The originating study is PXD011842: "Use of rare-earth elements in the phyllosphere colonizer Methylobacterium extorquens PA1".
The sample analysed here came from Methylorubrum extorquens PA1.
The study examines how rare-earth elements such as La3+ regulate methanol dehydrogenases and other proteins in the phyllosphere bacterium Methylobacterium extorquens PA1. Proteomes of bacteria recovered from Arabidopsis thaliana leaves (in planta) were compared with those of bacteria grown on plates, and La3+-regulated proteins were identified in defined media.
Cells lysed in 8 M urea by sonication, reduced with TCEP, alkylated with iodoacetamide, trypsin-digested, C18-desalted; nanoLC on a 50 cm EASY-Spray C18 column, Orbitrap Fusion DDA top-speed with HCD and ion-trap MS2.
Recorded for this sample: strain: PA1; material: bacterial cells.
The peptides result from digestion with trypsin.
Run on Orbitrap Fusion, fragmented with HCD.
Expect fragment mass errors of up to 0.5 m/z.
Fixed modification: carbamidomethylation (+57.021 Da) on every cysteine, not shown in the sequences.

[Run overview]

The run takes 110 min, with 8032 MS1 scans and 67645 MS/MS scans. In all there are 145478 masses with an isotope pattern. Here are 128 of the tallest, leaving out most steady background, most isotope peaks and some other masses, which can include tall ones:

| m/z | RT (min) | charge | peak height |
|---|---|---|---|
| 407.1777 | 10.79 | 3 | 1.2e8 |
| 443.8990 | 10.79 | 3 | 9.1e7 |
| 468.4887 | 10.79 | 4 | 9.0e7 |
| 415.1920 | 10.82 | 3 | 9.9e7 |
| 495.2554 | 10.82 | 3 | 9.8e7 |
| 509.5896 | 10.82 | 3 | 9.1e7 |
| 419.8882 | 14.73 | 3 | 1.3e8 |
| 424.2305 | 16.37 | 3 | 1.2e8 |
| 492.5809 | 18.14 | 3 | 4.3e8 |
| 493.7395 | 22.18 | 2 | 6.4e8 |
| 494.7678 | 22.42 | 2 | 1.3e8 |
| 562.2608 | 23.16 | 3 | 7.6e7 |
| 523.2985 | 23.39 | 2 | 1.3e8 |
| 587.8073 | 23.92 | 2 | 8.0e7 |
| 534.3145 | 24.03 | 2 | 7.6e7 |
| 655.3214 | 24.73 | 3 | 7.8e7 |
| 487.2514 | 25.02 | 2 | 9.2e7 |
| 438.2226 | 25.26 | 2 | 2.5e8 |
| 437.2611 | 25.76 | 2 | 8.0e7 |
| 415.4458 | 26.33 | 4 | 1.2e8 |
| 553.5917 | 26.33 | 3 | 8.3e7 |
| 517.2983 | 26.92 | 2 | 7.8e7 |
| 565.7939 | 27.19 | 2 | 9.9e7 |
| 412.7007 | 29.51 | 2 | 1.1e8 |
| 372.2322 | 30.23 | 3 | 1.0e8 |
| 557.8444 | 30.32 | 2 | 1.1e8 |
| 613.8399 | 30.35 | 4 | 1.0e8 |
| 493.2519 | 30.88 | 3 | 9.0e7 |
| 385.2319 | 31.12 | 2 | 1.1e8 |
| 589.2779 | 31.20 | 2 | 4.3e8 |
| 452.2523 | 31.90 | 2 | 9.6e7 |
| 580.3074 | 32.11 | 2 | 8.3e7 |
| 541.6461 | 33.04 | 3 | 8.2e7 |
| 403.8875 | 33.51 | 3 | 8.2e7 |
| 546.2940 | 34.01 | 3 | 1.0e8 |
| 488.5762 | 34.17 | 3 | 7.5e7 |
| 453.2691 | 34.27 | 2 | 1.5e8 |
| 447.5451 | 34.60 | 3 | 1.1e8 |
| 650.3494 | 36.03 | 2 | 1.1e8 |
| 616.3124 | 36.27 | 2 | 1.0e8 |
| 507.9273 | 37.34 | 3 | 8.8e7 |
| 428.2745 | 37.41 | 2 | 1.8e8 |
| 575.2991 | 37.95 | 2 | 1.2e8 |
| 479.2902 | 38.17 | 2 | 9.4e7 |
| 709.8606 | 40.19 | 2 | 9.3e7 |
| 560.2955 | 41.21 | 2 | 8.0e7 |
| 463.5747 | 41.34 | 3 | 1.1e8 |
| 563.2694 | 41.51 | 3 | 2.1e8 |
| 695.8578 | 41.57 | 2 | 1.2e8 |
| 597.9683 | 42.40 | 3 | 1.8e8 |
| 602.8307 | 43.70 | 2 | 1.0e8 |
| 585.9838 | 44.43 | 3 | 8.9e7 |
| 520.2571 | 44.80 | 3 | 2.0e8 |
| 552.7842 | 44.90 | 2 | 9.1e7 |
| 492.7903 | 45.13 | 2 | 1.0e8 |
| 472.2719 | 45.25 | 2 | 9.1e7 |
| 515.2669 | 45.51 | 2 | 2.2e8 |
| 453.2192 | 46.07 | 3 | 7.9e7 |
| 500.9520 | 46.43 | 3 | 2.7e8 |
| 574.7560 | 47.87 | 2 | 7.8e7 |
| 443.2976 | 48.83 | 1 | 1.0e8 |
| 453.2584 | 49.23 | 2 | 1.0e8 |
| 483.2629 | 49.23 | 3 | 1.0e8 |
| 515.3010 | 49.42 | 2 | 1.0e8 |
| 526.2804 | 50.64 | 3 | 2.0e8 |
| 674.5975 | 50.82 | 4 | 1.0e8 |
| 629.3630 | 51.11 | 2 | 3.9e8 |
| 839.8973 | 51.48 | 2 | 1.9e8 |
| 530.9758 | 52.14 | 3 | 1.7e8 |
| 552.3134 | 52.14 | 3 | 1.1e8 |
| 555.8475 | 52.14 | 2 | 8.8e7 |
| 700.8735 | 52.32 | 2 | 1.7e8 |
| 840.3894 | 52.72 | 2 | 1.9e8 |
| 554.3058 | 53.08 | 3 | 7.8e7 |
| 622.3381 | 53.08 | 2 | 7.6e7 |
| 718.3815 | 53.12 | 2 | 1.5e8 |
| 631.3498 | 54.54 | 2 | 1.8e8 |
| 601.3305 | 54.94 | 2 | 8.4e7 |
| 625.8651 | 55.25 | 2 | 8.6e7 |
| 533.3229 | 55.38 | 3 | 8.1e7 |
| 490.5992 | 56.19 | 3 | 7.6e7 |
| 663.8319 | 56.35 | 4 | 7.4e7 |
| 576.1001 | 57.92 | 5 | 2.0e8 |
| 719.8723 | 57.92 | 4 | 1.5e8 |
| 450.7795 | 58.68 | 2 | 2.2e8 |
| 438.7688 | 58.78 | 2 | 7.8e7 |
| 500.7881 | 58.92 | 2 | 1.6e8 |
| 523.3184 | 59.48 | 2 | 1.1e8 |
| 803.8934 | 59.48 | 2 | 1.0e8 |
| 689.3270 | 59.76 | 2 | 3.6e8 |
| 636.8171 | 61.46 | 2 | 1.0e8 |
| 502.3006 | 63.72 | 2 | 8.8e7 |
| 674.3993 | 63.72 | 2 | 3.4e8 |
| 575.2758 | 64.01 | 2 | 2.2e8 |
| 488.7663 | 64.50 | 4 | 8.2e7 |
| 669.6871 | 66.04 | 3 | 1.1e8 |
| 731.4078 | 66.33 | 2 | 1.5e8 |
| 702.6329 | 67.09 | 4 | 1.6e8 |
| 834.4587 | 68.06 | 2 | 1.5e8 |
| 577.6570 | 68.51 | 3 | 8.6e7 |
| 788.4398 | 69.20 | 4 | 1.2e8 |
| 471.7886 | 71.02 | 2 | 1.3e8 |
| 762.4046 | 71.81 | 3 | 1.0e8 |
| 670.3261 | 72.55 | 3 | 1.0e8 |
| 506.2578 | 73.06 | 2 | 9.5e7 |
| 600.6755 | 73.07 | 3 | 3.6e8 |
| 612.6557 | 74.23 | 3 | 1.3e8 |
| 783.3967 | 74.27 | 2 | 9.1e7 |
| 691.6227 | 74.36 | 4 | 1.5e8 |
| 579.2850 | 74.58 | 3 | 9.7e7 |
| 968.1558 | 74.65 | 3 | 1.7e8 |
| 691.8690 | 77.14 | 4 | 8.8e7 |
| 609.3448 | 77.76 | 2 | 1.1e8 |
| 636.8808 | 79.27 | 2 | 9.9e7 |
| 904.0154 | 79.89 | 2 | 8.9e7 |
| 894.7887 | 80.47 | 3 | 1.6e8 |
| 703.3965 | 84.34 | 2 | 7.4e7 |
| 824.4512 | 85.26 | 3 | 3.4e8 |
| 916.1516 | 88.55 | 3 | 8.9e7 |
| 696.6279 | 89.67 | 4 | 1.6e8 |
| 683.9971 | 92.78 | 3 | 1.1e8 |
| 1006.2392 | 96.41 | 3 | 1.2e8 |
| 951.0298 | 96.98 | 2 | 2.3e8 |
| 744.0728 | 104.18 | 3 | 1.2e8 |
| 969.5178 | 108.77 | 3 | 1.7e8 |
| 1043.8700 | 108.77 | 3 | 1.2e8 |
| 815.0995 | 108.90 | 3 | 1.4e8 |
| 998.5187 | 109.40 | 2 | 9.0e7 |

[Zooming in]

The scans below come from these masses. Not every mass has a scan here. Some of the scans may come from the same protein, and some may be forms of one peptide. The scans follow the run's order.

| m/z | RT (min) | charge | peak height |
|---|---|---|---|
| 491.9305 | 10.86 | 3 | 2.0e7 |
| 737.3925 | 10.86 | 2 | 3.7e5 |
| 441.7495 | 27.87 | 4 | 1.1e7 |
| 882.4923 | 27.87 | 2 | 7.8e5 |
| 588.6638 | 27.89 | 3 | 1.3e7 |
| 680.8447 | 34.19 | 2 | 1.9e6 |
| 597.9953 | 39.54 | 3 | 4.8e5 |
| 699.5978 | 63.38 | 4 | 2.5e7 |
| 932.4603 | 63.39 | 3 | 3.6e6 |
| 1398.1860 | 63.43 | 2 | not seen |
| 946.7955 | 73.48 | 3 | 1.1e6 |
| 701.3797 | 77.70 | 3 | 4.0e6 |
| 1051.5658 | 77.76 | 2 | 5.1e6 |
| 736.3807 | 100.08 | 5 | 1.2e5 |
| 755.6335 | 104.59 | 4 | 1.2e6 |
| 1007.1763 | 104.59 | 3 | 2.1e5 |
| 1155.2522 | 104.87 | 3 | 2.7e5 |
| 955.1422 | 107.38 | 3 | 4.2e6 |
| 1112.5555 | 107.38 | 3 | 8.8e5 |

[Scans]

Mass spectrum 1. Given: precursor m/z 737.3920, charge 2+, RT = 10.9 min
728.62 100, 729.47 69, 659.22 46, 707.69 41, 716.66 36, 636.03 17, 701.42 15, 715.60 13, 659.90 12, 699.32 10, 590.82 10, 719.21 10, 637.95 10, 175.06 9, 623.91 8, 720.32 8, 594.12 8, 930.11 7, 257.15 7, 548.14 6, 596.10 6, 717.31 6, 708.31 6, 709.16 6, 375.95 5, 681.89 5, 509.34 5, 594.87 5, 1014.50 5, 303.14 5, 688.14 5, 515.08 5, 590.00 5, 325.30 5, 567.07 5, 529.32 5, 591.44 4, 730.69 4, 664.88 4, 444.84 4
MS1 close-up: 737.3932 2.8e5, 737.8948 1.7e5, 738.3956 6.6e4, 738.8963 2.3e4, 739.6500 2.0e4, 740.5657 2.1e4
Rank 1: RTVLEESRAEQR
Estimated confidence: 90%
Next best: none close
Protein: 30S ribosomal protein S1 (rpsA, A0A1S1P200, Methylorubrum extorquens)
Peaks accounted for: 175.06 y1, 303.14 y2, 659.22 y5, 728.62 p-H2O^2+, 1014.50 a9

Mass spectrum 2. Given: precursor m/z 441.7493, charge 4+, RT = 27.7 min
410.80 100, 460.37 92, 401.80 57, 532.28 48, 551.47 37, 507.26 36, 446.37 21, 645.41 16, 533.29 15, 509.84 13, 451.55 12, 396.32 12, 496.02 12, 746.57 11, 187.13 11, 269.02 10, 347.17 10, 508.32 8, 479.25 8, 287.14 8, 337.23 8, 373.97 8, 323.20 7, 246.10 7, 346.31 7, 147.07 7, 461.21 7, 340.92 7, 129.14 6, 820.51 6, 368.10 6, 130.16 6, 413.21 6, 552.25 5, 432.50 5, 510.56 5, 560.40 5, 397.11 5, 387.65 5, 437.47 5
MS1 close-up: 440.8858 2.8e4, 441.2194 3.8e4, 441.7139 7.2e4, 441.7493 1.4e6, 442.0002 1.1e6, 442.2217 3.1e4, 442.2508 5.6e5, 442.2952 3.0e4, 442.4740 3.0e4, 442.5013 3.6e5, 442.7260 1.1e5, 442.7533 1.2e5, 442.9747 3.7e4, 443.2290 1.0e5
Rank 1: RVNHPSEVVTIGQTVK
Estimated confidence: 99%
Next best: none close
Protein: 30S ribosomal protein S1 (rpsA, A0A1S1P200, Methylorubrum extorquens)
Peaks accounted for: 147.07 y1, 246.10 y2, 323.20 y6^2+, 346.31 b6^2+, 347.17 y3, 410.80 b7^2+, 460.37 b8^2+, 479.25 a4, 507.26 b4, 508.32 b4 iso1, 509.84 b9^2+, 532.28 y5, 533.29 y5 iso1, 551.47 b10-H2O^2+, 560.40 b10^2+, 645.41 y6, 820.51 b7

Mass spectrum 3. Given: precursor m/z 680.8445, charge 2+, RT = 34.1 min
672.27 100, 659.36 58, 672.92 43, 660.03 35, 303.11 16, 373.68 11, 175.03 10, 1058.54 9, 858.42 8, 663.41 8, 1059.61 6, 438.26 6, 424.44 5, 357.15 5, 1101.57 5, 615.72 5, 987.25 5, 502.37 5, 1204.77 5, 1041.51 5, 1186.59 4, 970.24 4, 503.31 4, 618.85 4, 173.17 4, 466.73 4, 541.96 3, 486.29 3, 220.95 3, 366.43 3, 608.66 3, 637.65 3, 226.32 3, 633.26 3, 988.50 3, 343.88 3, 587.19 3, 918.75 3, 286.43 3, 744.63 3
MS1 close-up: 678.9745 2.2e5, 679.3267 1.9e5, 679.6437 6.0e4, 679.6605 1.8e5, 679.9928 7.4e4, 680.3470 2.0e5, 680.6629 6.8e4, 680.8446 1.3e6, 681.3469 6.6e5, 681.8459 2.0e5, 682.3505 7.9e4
Relative to scan 1, the neutral mass is about 113.10 Da lighter. Recurring here: that scan's y1, y2 and y5.
Rank 1: (+43.01)-TVLEESRAEQR
Estimated confidence: 90%
Next best: none close
Protein: 30S ribosomal protein S1 (rpsA, A0A1S1P200, Methylorubrum extorquens)
Peaks accounted for: 175.03 y1, 303.11 y2, 357.15 b3, 373.68 y6^2+, 438.26 y7^2+, 486.29 b4, 503.31 y4, 659.36 y5, 672.27 p-H2O^2+, 858.42 b7, 1041.51 b9-NH3, 1058.54 b9, 1059.61 b9 iso1, 1186.59 b10

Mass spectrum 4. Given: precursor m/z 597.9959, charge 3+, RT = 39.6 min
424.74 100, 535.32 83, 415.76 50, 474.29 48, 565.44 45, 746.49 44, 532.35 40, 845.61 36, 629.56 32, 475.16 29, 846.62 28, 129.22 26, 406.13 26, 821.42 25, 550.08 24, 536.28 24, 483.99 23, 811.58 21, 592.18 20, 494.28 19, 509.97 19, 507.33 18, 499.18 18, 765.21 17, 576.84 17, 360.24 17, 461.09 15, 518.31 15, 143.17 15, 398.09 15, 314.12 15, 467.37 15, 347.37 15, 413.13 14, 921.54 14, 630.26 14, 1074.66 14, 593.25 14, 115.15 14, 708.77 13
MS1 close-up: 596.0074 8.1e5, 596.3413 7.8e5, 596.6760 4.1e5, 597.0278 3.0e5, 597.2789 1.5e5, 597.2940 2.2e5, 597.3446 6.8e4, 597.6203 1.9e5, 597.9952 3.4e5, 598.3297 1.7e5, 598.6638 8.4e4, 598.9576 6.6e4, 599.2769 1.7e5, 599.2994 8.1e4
Compared with scan 2, this peptide measures about 28.00 Da heavier. Shared peaks include scan 2's y3 and y5. Moved by the same mass, divided by the ion's charge: scan 2's b4 to 535.32, b6^2+ to 360.24, b7^2+ to 424.74, b8^2+ to 474.29.
Rank 1: (+27.99)-RVNHPSEVVTIGQTVK
Estimated confidence: 80%
Next best: none close
Protein: 30S ribosomal protein S1 (rpsA, A0A1S1P200, Methylorubrum extorquens), if the peptide is right
Peaks accounted for: 129.22 y1-H2O, 347.37 y3, 360.24 b6^2+, 424.74 b7^2+, 474.29 b8^2+, 507.33 a4, 518.31 b4-NH3, 532.35 y5, 535.32 b4, 536.28 b4 iso1, 565.44 b10-H2O^2+, 592.18 p-H2O^3+, 629.56 y12^2+, 746.49 y7, 845.61 y8

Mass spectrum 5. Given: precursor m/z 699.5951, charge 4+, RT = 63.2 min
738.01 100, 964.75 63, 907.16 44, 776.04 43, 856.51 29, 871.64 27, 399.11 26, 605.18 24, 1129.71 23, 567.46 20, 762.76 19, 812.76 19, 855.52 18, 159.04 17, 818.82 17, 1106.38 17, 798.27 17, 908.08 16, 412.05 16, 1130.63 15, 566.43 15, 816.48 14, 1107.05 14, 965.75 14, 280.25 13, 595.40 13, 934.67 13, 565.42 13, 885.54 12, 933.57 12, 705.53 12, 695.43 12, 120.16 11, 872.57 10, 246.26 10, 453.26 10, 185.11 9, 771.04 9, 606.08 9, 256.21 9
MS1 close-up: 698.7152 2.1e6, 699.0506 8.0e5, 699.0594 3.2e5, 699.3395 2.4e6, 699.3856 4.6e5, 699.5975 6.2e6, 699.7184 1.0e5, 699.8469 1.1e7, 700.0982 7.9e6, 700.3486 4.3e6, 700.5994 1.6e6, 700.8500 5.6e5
Rank 1: QTLQNPWDAFAEKHPVGSEVEGEVK
Estimated confidence: 99%
Next best: none close
Protein: 30S ribosomal protein S1 (rpsA, A0A1S1P200, Methylorubrum extorquens)
Peaks accounted for: 120.16 imm. F, 159.04 imm. W, 246.26 y2, 453.26 b4-H2O, 565.42 y11^2+, 605.18 y17^3+, 695.43 p-H2O^4+, 705.53 y19^3+, 738.01 y20^3+, 762.76 y14^2+, 776.04 y21^3+, 798.27 y15^2+, 871.64 y16^2+, 907.16 y17^2+, 933.57 y9, 964.75 y18^2+, 1106.38 y20^2+, 1129.71 y11, 1130.63 y11 iso1

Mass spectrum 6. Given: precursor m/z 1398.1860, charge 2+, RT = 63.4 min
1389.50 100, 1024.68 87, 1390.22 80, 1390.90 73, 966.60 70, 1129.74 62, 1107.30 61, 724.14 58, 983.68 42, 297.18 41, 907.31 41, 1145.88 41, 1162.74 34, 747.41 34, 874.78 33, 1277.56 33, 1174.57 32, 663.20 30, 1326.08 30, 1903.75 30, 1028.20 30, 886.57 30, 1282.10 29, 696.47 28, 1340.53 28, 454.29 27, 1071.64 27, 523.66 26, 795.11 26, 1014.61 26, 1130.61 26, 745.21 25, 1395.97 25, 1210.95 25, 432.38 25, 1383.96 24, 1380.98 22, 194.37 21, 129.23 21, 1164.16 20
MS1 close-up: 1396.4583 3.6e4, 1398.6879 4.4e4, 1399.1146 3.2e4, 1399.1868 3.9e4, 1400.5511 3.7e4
Rank 1: QTLQNPWDAFAEKHPVGSEVEGEVK
Estimated confidence: 60%
Next best: none close
Protein: 30S ribosomal protein S1 (rpsA, A0A1S1P200, Methylorubrum extorquens), if the peptide is right
Peaks accounted for: 129.23 y1-H2O, 432.38 y4, 454.29 b4-NH3, 907.31 y17^2+, 966.60 b8-NH3, 983.68 b8, 1014.61 y10-H2O, 1129.74 y11, 1130.61 y11 iso1, 1210.95 b22^2+, 1389.50 p-H2O^2+

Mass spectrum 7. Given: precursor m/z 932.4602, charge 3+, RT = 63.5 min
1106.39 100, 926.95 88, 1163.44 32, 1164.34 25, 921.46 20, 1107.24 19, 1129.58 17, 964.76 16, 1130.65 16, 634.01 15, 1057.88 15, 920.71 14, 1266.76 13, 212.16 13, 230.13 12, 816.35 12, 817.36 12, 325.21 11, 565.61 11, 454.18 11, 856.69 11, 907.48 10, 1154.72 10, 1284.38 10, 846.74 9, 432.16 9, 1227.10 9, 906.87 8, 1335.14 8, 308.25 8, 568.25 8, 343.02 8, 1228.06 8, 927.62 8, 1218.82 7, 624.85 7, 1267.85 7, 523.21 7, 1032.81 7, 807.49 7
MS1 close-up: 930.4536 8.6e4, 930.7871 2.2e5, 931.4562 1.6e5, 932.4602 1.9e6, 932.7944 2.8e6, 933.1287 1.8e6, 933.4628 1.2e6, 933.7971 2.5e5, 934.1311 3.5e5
The same neutral mass as scan 5, at another charge and at about the same time. Shared peaks include scan 5's y11, y11^2+, y17^2+, y18^2+ and y20^2+.
Rank 1: QTLQNPWDAFAEKHPVGSEVEGEVK
Estimated confidence: 90%
Next best: none close
Protein: 30S ribosomal protein S1 (rpsA, A0A1S1P200, Methylorubrum extorquens)
Peaks accounted for: 212.16 b2-H2O, 230.13 b2, 325.21 b3-H2O, 343.02 b3, 432.16 y4, 454.18 b4-NH3, 565.61 y11^2+, 568.25 b5-NH3, 624.85 y12-H2O^2+, 634.01 y12^2+, 906.87 y17^2+, 964.76 y18^2+, 1057.88 y19^2+, 1106.39 y20^2+, 1129.58 y11, 1163.44 y21^2+, 1227.10 y22^2+, 1266.76 y12 or b23-H2O^2+

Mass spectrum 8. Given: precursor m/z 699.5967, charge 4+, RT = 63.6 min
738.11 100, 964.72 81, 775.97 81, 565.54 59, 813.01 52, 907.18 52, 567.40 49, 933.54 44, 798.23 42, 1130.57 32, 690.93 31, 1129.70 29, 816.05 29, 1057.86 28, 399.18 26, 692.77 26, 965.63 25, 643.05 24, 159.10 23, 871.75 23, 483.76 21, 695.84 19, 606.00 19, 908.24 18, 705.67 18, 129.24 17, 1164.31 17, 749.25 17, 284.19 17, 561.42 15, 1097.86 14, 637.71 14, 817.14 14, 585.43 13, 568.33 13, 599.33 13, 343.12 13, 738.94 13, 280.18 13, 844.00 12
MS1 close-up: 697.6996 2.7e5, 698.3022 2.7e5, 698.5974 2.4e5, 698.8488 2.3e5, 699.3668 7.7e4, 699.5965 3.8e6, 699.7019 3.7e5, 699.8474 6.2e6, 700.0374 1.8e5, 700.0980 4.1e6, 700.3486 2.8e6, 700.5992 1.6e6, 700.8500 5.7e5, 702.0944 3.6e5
Same neutral mass as scan 7, in a different charge state and at about the same time. Recurring here: that scan's b3, y11, y11^2+, y17^2+, y18^2+ and y19^2+.
Rank 1: QTLQNPWDAFAEKHPVGSEVEGEVK
Estimated confidence: 90%
Next best: none close
Protein: 30S ribosomal protein S1 (rpsA, A0A1S1P200, Methylorubrum extorquens)
Peaks accounted for: 129.24 y1-H2O, 159.10 imm. W, 343.12 b3, 561.42 y5, 565.54 y11^2+, 567.40 b5-H2O, 568.33 b5-H2O iso1, 585.43 b5, 705.67 y19^3+, 738.11 y20^3+, 775.97 y21^3+, 798.23 y15^2+, 871.75 y16^2+, 907.18 y17^2+, 933.54 y9, 964.72 y18^2+, 1057.86 y19^2+, 1129.70 y11

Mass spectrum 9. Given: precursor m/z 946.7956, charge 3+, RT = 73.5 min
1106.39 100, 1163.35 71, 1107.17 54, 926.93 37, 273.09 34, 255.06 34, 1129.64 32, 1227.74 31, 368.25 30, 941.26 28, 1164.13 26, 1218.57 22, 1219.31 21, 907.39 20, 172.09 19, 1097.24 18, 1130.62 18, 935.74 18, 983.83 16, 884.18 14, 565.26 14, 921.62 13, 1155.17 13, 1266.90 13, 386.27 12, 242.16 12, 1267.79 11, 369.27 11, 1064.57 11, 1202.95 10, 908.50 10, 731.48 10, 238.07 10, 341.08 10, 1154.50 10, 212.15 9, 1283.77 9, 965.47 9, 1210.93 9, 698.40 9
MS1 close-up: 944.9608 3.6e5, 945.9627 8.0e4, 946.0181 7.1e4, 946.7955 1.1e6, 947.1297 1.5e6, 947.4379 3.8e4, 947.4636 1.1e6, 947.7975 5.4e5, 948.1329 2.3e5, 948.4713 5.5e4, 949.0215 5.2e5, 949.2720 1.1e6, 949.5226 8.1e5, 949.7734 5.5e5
Rank 1: (+43.01)-QTLQNPWDAFAEKHPVGSEVEGEVK
Estimated confidence: 40%
Next best: none close
Protein: 30S ribosomal protein S1 (rpsA, A0A1S1P200, Methylorubrum extorquens), if the peptide is right
Peaks accounted for: 172.09 b1, 255.06 b2-H2O, 273.09 b2, 368.25 b3-H2O, 369.27 b3-H2O iso1, 386.27 b3, 907.39 y17^2+, 1097.24 y20-H2O^2+, 1106.39 y20^2+, 1129.64 y11, 1130.62 y11 iso1, 1163.35 y21^2+, 1218.57 y22-NH3^2+ or y22-H2O^2+, 1283.77 y23^2+

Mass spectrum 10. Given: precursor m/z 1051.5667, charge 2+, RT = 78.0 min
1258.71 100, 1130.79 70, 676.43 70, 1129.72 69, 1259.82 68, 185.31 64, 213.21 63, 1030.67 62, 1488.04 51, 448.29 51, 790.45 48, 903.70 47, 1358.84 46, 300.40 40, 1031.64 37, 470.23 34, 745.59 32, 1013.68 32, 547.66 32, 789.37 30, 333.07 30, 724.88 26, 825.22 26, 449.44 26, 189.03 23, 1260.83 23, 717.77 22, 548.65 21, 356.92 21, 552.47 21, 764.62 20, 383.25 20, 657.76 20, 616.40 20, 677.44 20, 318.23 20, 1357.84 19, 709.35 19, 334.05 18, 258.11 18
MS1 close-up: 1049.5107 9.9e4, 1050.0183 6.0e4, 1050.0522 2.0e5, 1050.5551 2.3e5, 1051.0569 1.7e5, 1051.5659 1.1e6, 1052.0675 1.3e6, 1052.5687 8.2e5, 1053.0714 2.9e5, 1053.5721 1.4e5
Rank 1: IVSTSQEVEVQILEVDSVK
Estimated confidence: 99%
Next best: none close
Protein: 30S ribosomal protein S1 (rpsA, A0A1S1P200, Methylorubrum extorquens)
Peaks accounted for: 185.31 a2, 213.21 b2, 300.40 b3, 383.25 b4-H2O, 448.29 y4, 470.23 b5-H2O, 616.40 b6, 676.43 y6, 677.44 y6 iso1, 745.59 b7, 789.37 y7, 1030.67 y9, 1031.64 y9 iso1, 1129.72 y10, 1258.71 y11, 1259.82 y11 iso1, 1357.84 y12

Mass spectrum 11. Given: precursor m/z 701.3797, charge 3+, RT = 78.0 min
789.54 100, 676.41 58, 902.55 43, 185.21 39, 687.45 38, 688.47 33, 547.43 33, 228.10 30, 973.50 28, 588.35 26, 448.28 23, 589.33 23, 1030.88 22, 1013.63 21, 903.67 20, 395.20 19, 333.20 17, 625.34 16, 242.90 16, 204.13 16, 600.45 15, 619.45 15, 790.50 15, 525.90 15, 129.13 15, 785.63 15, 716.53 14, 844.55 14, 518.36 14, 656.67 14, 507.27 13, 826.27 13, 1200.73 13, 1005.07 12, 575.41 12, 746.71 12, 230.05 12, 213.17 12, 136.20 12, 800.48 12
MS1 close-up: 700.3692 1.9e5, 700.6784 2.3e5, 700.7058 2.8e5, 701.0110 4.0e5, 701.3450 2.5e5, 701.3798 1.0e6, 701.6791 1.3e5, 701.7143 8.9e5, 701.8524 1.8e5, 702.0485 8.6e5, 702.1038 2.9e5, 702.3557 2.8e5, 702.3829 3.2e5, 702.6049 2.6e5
Same neutral mass as scan 10, in a different charge state and at about the same time. Shared peaks include scan 10's b2, y4, y6 and y7.
Rank 1: IVSTSQEVEVQILEVDSVK
Estimated confidence: 99%
Next best: none close
Protein: 30S ribosomal protein S1 (rpsA, A0A1S1P200, Methylorubrum extorquens)
Peaks accounted for: 129.13 y1-H2O, 185.21 a2, 213.17 b2, 333.20 y3, 395.20 y7^2+, 448.28 y4, 547.43 y5, 588.35 a6, 676.41 y6, 789.54 y7, 790.50 y7 iso1, 844.55 b8, 902.55 y8, 903.67 y8 iso1, 973.50 b9, 1013.63 y9-NH3, 1200.73 b11

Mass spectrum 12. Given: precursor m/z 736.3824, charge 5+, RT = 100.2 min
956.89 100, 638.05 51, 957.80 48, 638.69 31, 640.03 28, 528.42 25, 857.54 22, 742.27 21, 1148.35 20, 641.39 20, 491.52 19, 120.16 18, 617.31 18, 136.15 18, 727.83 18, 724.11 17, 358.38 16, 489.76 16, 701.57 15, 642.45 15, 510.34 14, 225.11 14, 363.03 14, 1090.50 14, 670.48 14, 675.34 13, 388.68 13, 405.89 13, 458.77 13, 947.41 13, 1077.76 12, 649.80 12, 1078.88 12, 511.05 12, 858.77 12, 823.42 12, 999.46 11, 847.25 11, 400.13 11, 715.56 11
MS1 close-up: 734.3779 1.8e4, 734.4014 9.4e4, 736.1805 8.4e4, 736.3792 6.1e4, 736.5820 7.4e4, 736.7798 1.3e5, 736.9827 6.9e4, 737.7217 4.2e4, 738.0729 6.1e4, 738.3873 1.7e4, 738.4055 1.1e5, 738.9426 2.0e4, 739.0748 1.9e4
Rank 1: GRVTNITDYGAFVELEPGIEGLIHVSEMSWTKK picked at isotope +1
Estimated confidence: 90%
Next best: none close
Protein: 30S ribosomal protein S1 (rpsA, A0A1S1P200, Methylorubrum extorquens)
Peaks accounted for: 120.16 imm. F, 136.15 imm. Y, 510.34 b5-H2O, 511.05 b9^2+, 528.42 b5, 638.05 y17^3+, 641.39 b6, 742.27 b7, 857.54 b8, 956.89 y17^2+, 1077.76 y19^2+

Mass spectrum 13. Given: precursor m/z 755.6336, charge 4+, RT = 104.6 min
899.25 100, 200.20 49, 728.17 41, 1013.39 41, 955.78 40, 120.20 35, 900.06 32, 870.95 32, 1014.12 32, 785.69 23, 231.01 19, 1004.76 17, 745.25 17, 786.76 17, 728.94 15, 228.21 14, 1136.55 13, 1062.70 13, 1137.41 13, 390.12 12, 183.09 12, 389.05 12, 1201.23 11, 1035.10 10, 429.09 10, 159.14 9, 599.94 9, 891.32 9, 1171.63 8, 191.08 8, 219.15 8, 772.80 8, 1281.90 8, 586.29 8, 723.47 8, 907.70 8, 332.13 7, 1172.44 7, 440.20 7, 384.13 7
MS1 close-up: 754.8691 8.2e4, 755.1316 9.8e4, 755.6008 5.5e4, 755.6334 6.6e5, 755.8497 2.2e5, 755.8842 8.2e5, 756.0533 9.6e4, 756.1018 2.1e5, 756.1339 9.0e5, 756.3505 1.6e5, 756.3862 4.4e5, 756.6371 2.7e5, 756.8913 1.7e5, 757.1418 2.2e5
Rank 1: NITEYGAFVDLGGIDGLLHVTDMAWRR
Estimated confidence: 90%
Next best: none close
Protein: 30S ribosomal protein S1 (rpsA, A0A1S1P200, Methylorubrum extorquens)
Peaks accounted for: 120.20 imm. F, 159.14 imm. W, 200.20 a2, 228.21 b2, 440.20 b4-H2O, 586.29 y9^2+, 599.94 y16^3+, 728.17 y12^2+, 785.69 y13^2+, 870.95 y15^2+, 899.25 y16^2+, 955.78 y17^2+, 1013.39 y18^2+, 1062.70 y19^2+, 1136.55 y20^2+, 1171.63 y9, 1172.44 y9 iso1, 1281.90 y23^2+

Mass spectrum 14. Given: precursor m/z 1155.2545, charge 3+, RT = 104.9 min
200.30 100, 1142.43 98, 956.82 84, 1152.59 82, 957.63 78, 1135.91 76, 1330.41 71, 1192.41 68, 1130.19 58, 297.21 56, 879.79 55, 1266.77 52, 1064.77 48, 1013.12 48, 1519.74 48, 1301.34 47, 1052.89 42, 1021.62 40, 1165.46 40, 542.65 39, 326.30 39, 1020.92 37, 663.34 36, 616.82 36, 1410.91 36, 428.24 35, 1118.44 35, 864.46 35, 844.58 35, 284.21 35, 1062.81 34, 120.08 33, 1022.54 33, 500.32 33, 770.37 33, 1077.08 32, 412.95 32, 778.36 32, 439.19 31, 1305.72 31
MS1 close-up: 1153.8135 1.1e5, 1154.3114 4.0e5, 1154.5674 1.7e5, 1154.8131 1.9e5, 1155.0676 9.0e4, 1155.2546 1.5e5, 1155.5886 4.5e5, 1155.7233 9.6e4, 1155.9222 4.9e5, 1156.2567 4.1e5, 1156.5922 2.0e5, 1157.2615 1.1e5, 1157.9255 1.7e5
Rank 1: VTNITDYGAFVELEPGIEGLIHVSEMSWTKK
Estimated confidence: 90%
Next best: none close
Protein: 30S ribosomal protein S1 (rpsA, A0A1S1P200, Methylorubrum extorquens)
Peaks accounted for: 120.08 imm. F, 428.24 b4, 616.82 y10^2+, 864.46 b8, 879.79 y15^2+, 956.82 y17^2+, 1013.12 y27^3+, 1020.92 y18^2+, 1142.43 y20^2+, 1410.91 y25^2+

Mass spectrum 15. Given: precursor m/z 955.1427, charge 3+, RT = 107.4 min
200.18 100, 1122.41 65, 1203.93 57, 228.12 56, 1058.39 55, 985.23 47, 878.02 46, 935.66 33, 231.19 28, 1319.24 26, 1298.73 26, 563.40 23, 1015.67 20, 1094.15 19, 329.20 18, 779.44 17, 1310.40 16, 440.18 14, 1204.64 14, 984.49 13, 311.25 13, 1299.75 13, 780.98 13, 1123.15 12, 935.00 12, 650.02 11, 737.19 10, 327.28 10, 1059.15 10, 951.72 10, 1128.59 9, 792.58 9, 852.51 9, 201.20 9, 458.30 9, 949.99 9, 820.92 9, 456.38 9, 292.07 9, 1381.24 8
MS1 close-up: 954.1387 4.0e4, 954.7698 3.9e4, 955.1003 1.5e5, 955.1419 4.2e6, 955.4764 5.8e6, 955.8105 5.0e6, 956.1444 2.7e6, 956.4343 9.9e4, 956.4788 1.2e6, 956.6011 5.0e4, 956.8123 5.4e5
Against scan 13, the neutral mass is about 156.10 Da lighter. Shared peaks include scan 13's b2. Shifted by that mass, divided by the ion's charge: that scan's y9 to 1015.67 (y8 here), y12^2+ to 650.02 (y11^2+ here), y15^2+ to 792.58 (y14^2+ here), y16^2+ to 820.92 (y15^2+ here), y18^2+ to 935.00 (y17^2+ here).
Rank 1: NITEYGAFVDLGGIDGLLHVTDMAWR
Estimated confidence: 99%
Next best: none close
Protein: 30S ribosomal protein S1 (rpsA, A0A1S1P200, Methylorubrum extorquens)
Peaks accounted for: 200.18 a2, 228.12 b2, 311.25 b3-H2O or b5^2+, 329.20 b3, 440.18 b4-H2O or y7^2+, 458.30 b4, 563.40 y4, 650.02 y11^2+, 779.44 y6, 792.58 y14^2+, 820.92 y15^2+, 935.00 y17^2+, 984.49 y18^2+ or b19-H2O^2+, 1015.67 y8, 1058.39 y19^2+, 1122.41 y21^2+, 1128.59 y9, 1203.93 y22^2+, 1298.73 y11, 1299.75 y11 iso1

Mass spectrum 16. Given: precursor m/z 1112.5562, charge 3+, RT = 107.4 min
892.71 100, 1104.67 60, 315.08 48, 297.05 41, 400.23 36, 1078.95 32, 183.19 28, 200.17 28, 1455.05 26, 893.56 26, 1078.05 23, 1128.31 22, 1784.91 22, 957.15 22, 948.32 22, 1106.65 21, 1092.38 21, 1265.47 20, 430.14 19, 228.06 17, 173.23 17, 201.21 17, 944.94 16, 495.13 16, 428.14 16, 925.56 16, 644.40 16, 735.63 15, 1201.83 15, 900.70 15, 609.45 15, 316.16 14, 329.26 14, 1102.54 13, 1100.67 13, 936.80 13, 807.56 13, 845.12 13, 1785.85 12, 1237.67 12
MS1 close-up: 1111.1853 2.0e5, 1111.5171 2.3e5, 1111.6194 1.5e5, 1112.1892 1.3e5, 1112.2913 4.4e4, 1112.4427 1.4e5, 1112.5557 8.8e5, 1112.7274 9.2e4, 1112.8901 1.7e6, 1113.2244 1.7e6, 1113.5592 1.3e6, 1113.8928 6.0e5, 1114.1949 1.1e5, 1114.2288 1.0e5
Relative to scan 14, the neutral mass is about 128.09 Da lighter. Shared peaks include that scan's b4. Moved by the same mass, divided by the ion's charge: that scan's y17^2+ to 892.71 (y16^2+ here), y18^2+ to 957.15 (y17^2+ here), y20^2+ to 1078.05 (y19^2+ here).
Rank 1: VTNITDYGAFVELEPGIEGLIHVSEMSWTK
Estimated confidence: 90%
Next best: none close
Protein: 30S ribosomal protein S1 (rpsA, A0A1S1P200, Methylorubrum extorquens)
Peaks accounted for: 173.23 a2, 183.19 b2-H2O, 297.05 b3-H2O, 315.08 b3, 400.23 a4, 428.14 b4, 609.45 y10^2+, 644.40 b6, 807.56 b7, 845.12 b16-H2O^2+, 892.71 y16^2+, 936.80 y25^3+, 957.15 y17^2+, 1078.05 y19^2+, 1104.67 y9, 1106.65 p-H2O^3+, 1265.47 y23^2+, 1455.05 y26^2+

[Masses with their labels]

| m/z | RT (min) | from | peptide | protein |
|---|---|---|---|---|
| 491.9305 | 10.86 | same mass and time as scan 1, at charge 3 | RTVLEESRAEQR | rpsA |
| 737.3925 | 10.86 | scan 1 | RTVLEESRAEQR | rpsA |
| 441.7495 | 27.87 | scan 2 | RVNHPSEVVTIGQTVK | rpsA |
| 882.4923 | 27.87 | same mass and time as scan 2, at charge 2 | RVNHPSEVVTIGQTVK | rpsA |
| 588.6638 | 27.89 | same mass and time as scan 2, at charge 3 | RVNHPSEVVTIGQTVK | rpsA |
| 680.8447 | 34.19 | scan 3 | (+43.01)-TVLEESRAEQR | rpsA |
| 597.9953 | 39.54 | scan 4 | (+27.99)-RVNHPSEVVTIGQTVK (uncertain) | rpsA, if the peptide is right |
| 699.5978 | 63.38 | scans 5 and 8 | QTLQNPWDAFAEKHPVGSEVEGEVK | rpsA |
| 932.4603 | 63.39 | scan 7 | QTLQNPWDAFAEKHPVGSEVEGEVK | rpsA |
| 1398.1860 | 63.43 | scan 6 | QTLQNPWDAFAEKHPVGSEVEGEVK (uncertain) | rpsA, if the peptide is right |
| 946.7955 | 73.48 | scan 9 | (+43.01)-QTLQNPWDAFAEKHPVGSEVEGEVK (only a guess) | rpsA, if the peptide is right |
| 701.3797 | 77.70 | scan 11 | IVSTSQEVEVQILEVDSVK | rpsA |
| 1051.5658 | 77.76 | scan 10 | IVSTSQEVEVQILEVDSVK | rpsA |
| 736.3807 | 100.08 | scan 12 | GRVTNITDYGAFVELEPGIEGLIHVSEMSWTKK picked at isotope +1 | rpsA |
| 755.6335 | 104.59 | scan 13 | NITEYGAFVDLGGIDGLLHVTDMAWRR | rpsA |
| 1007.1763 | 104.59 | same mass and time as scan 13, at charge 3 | NITEYGAFVDLGGIDGLLHVTDMAWRR | rpsA |
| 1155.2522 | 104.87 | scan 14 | VTNITDYGAFVELEPGIEGLIHVSEMSWTKK | rpsA |
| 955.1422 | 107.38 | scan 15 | NITEYGAFVDLGGIDGLLHVTDMAWR | rpsA |
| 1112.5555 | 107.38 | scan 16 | VTNITDYGAFVELEPGIEGLIHVSEMSWTK | rpsA |

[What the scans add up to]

- Scans 1, 2, 3, 5, 7, 8, 10, 11, 12, 13, 14, 15 and 16: 10 peptides of 30S ribosomal protein S1 (rpsA, A0A1S1P200, Methylorubrum extorquens). These scans cover residues 181-192, 211-252, 292-324, 331-349 and 358-382 of its 570 residues. Scans 4, 6 and 9 may belong here too.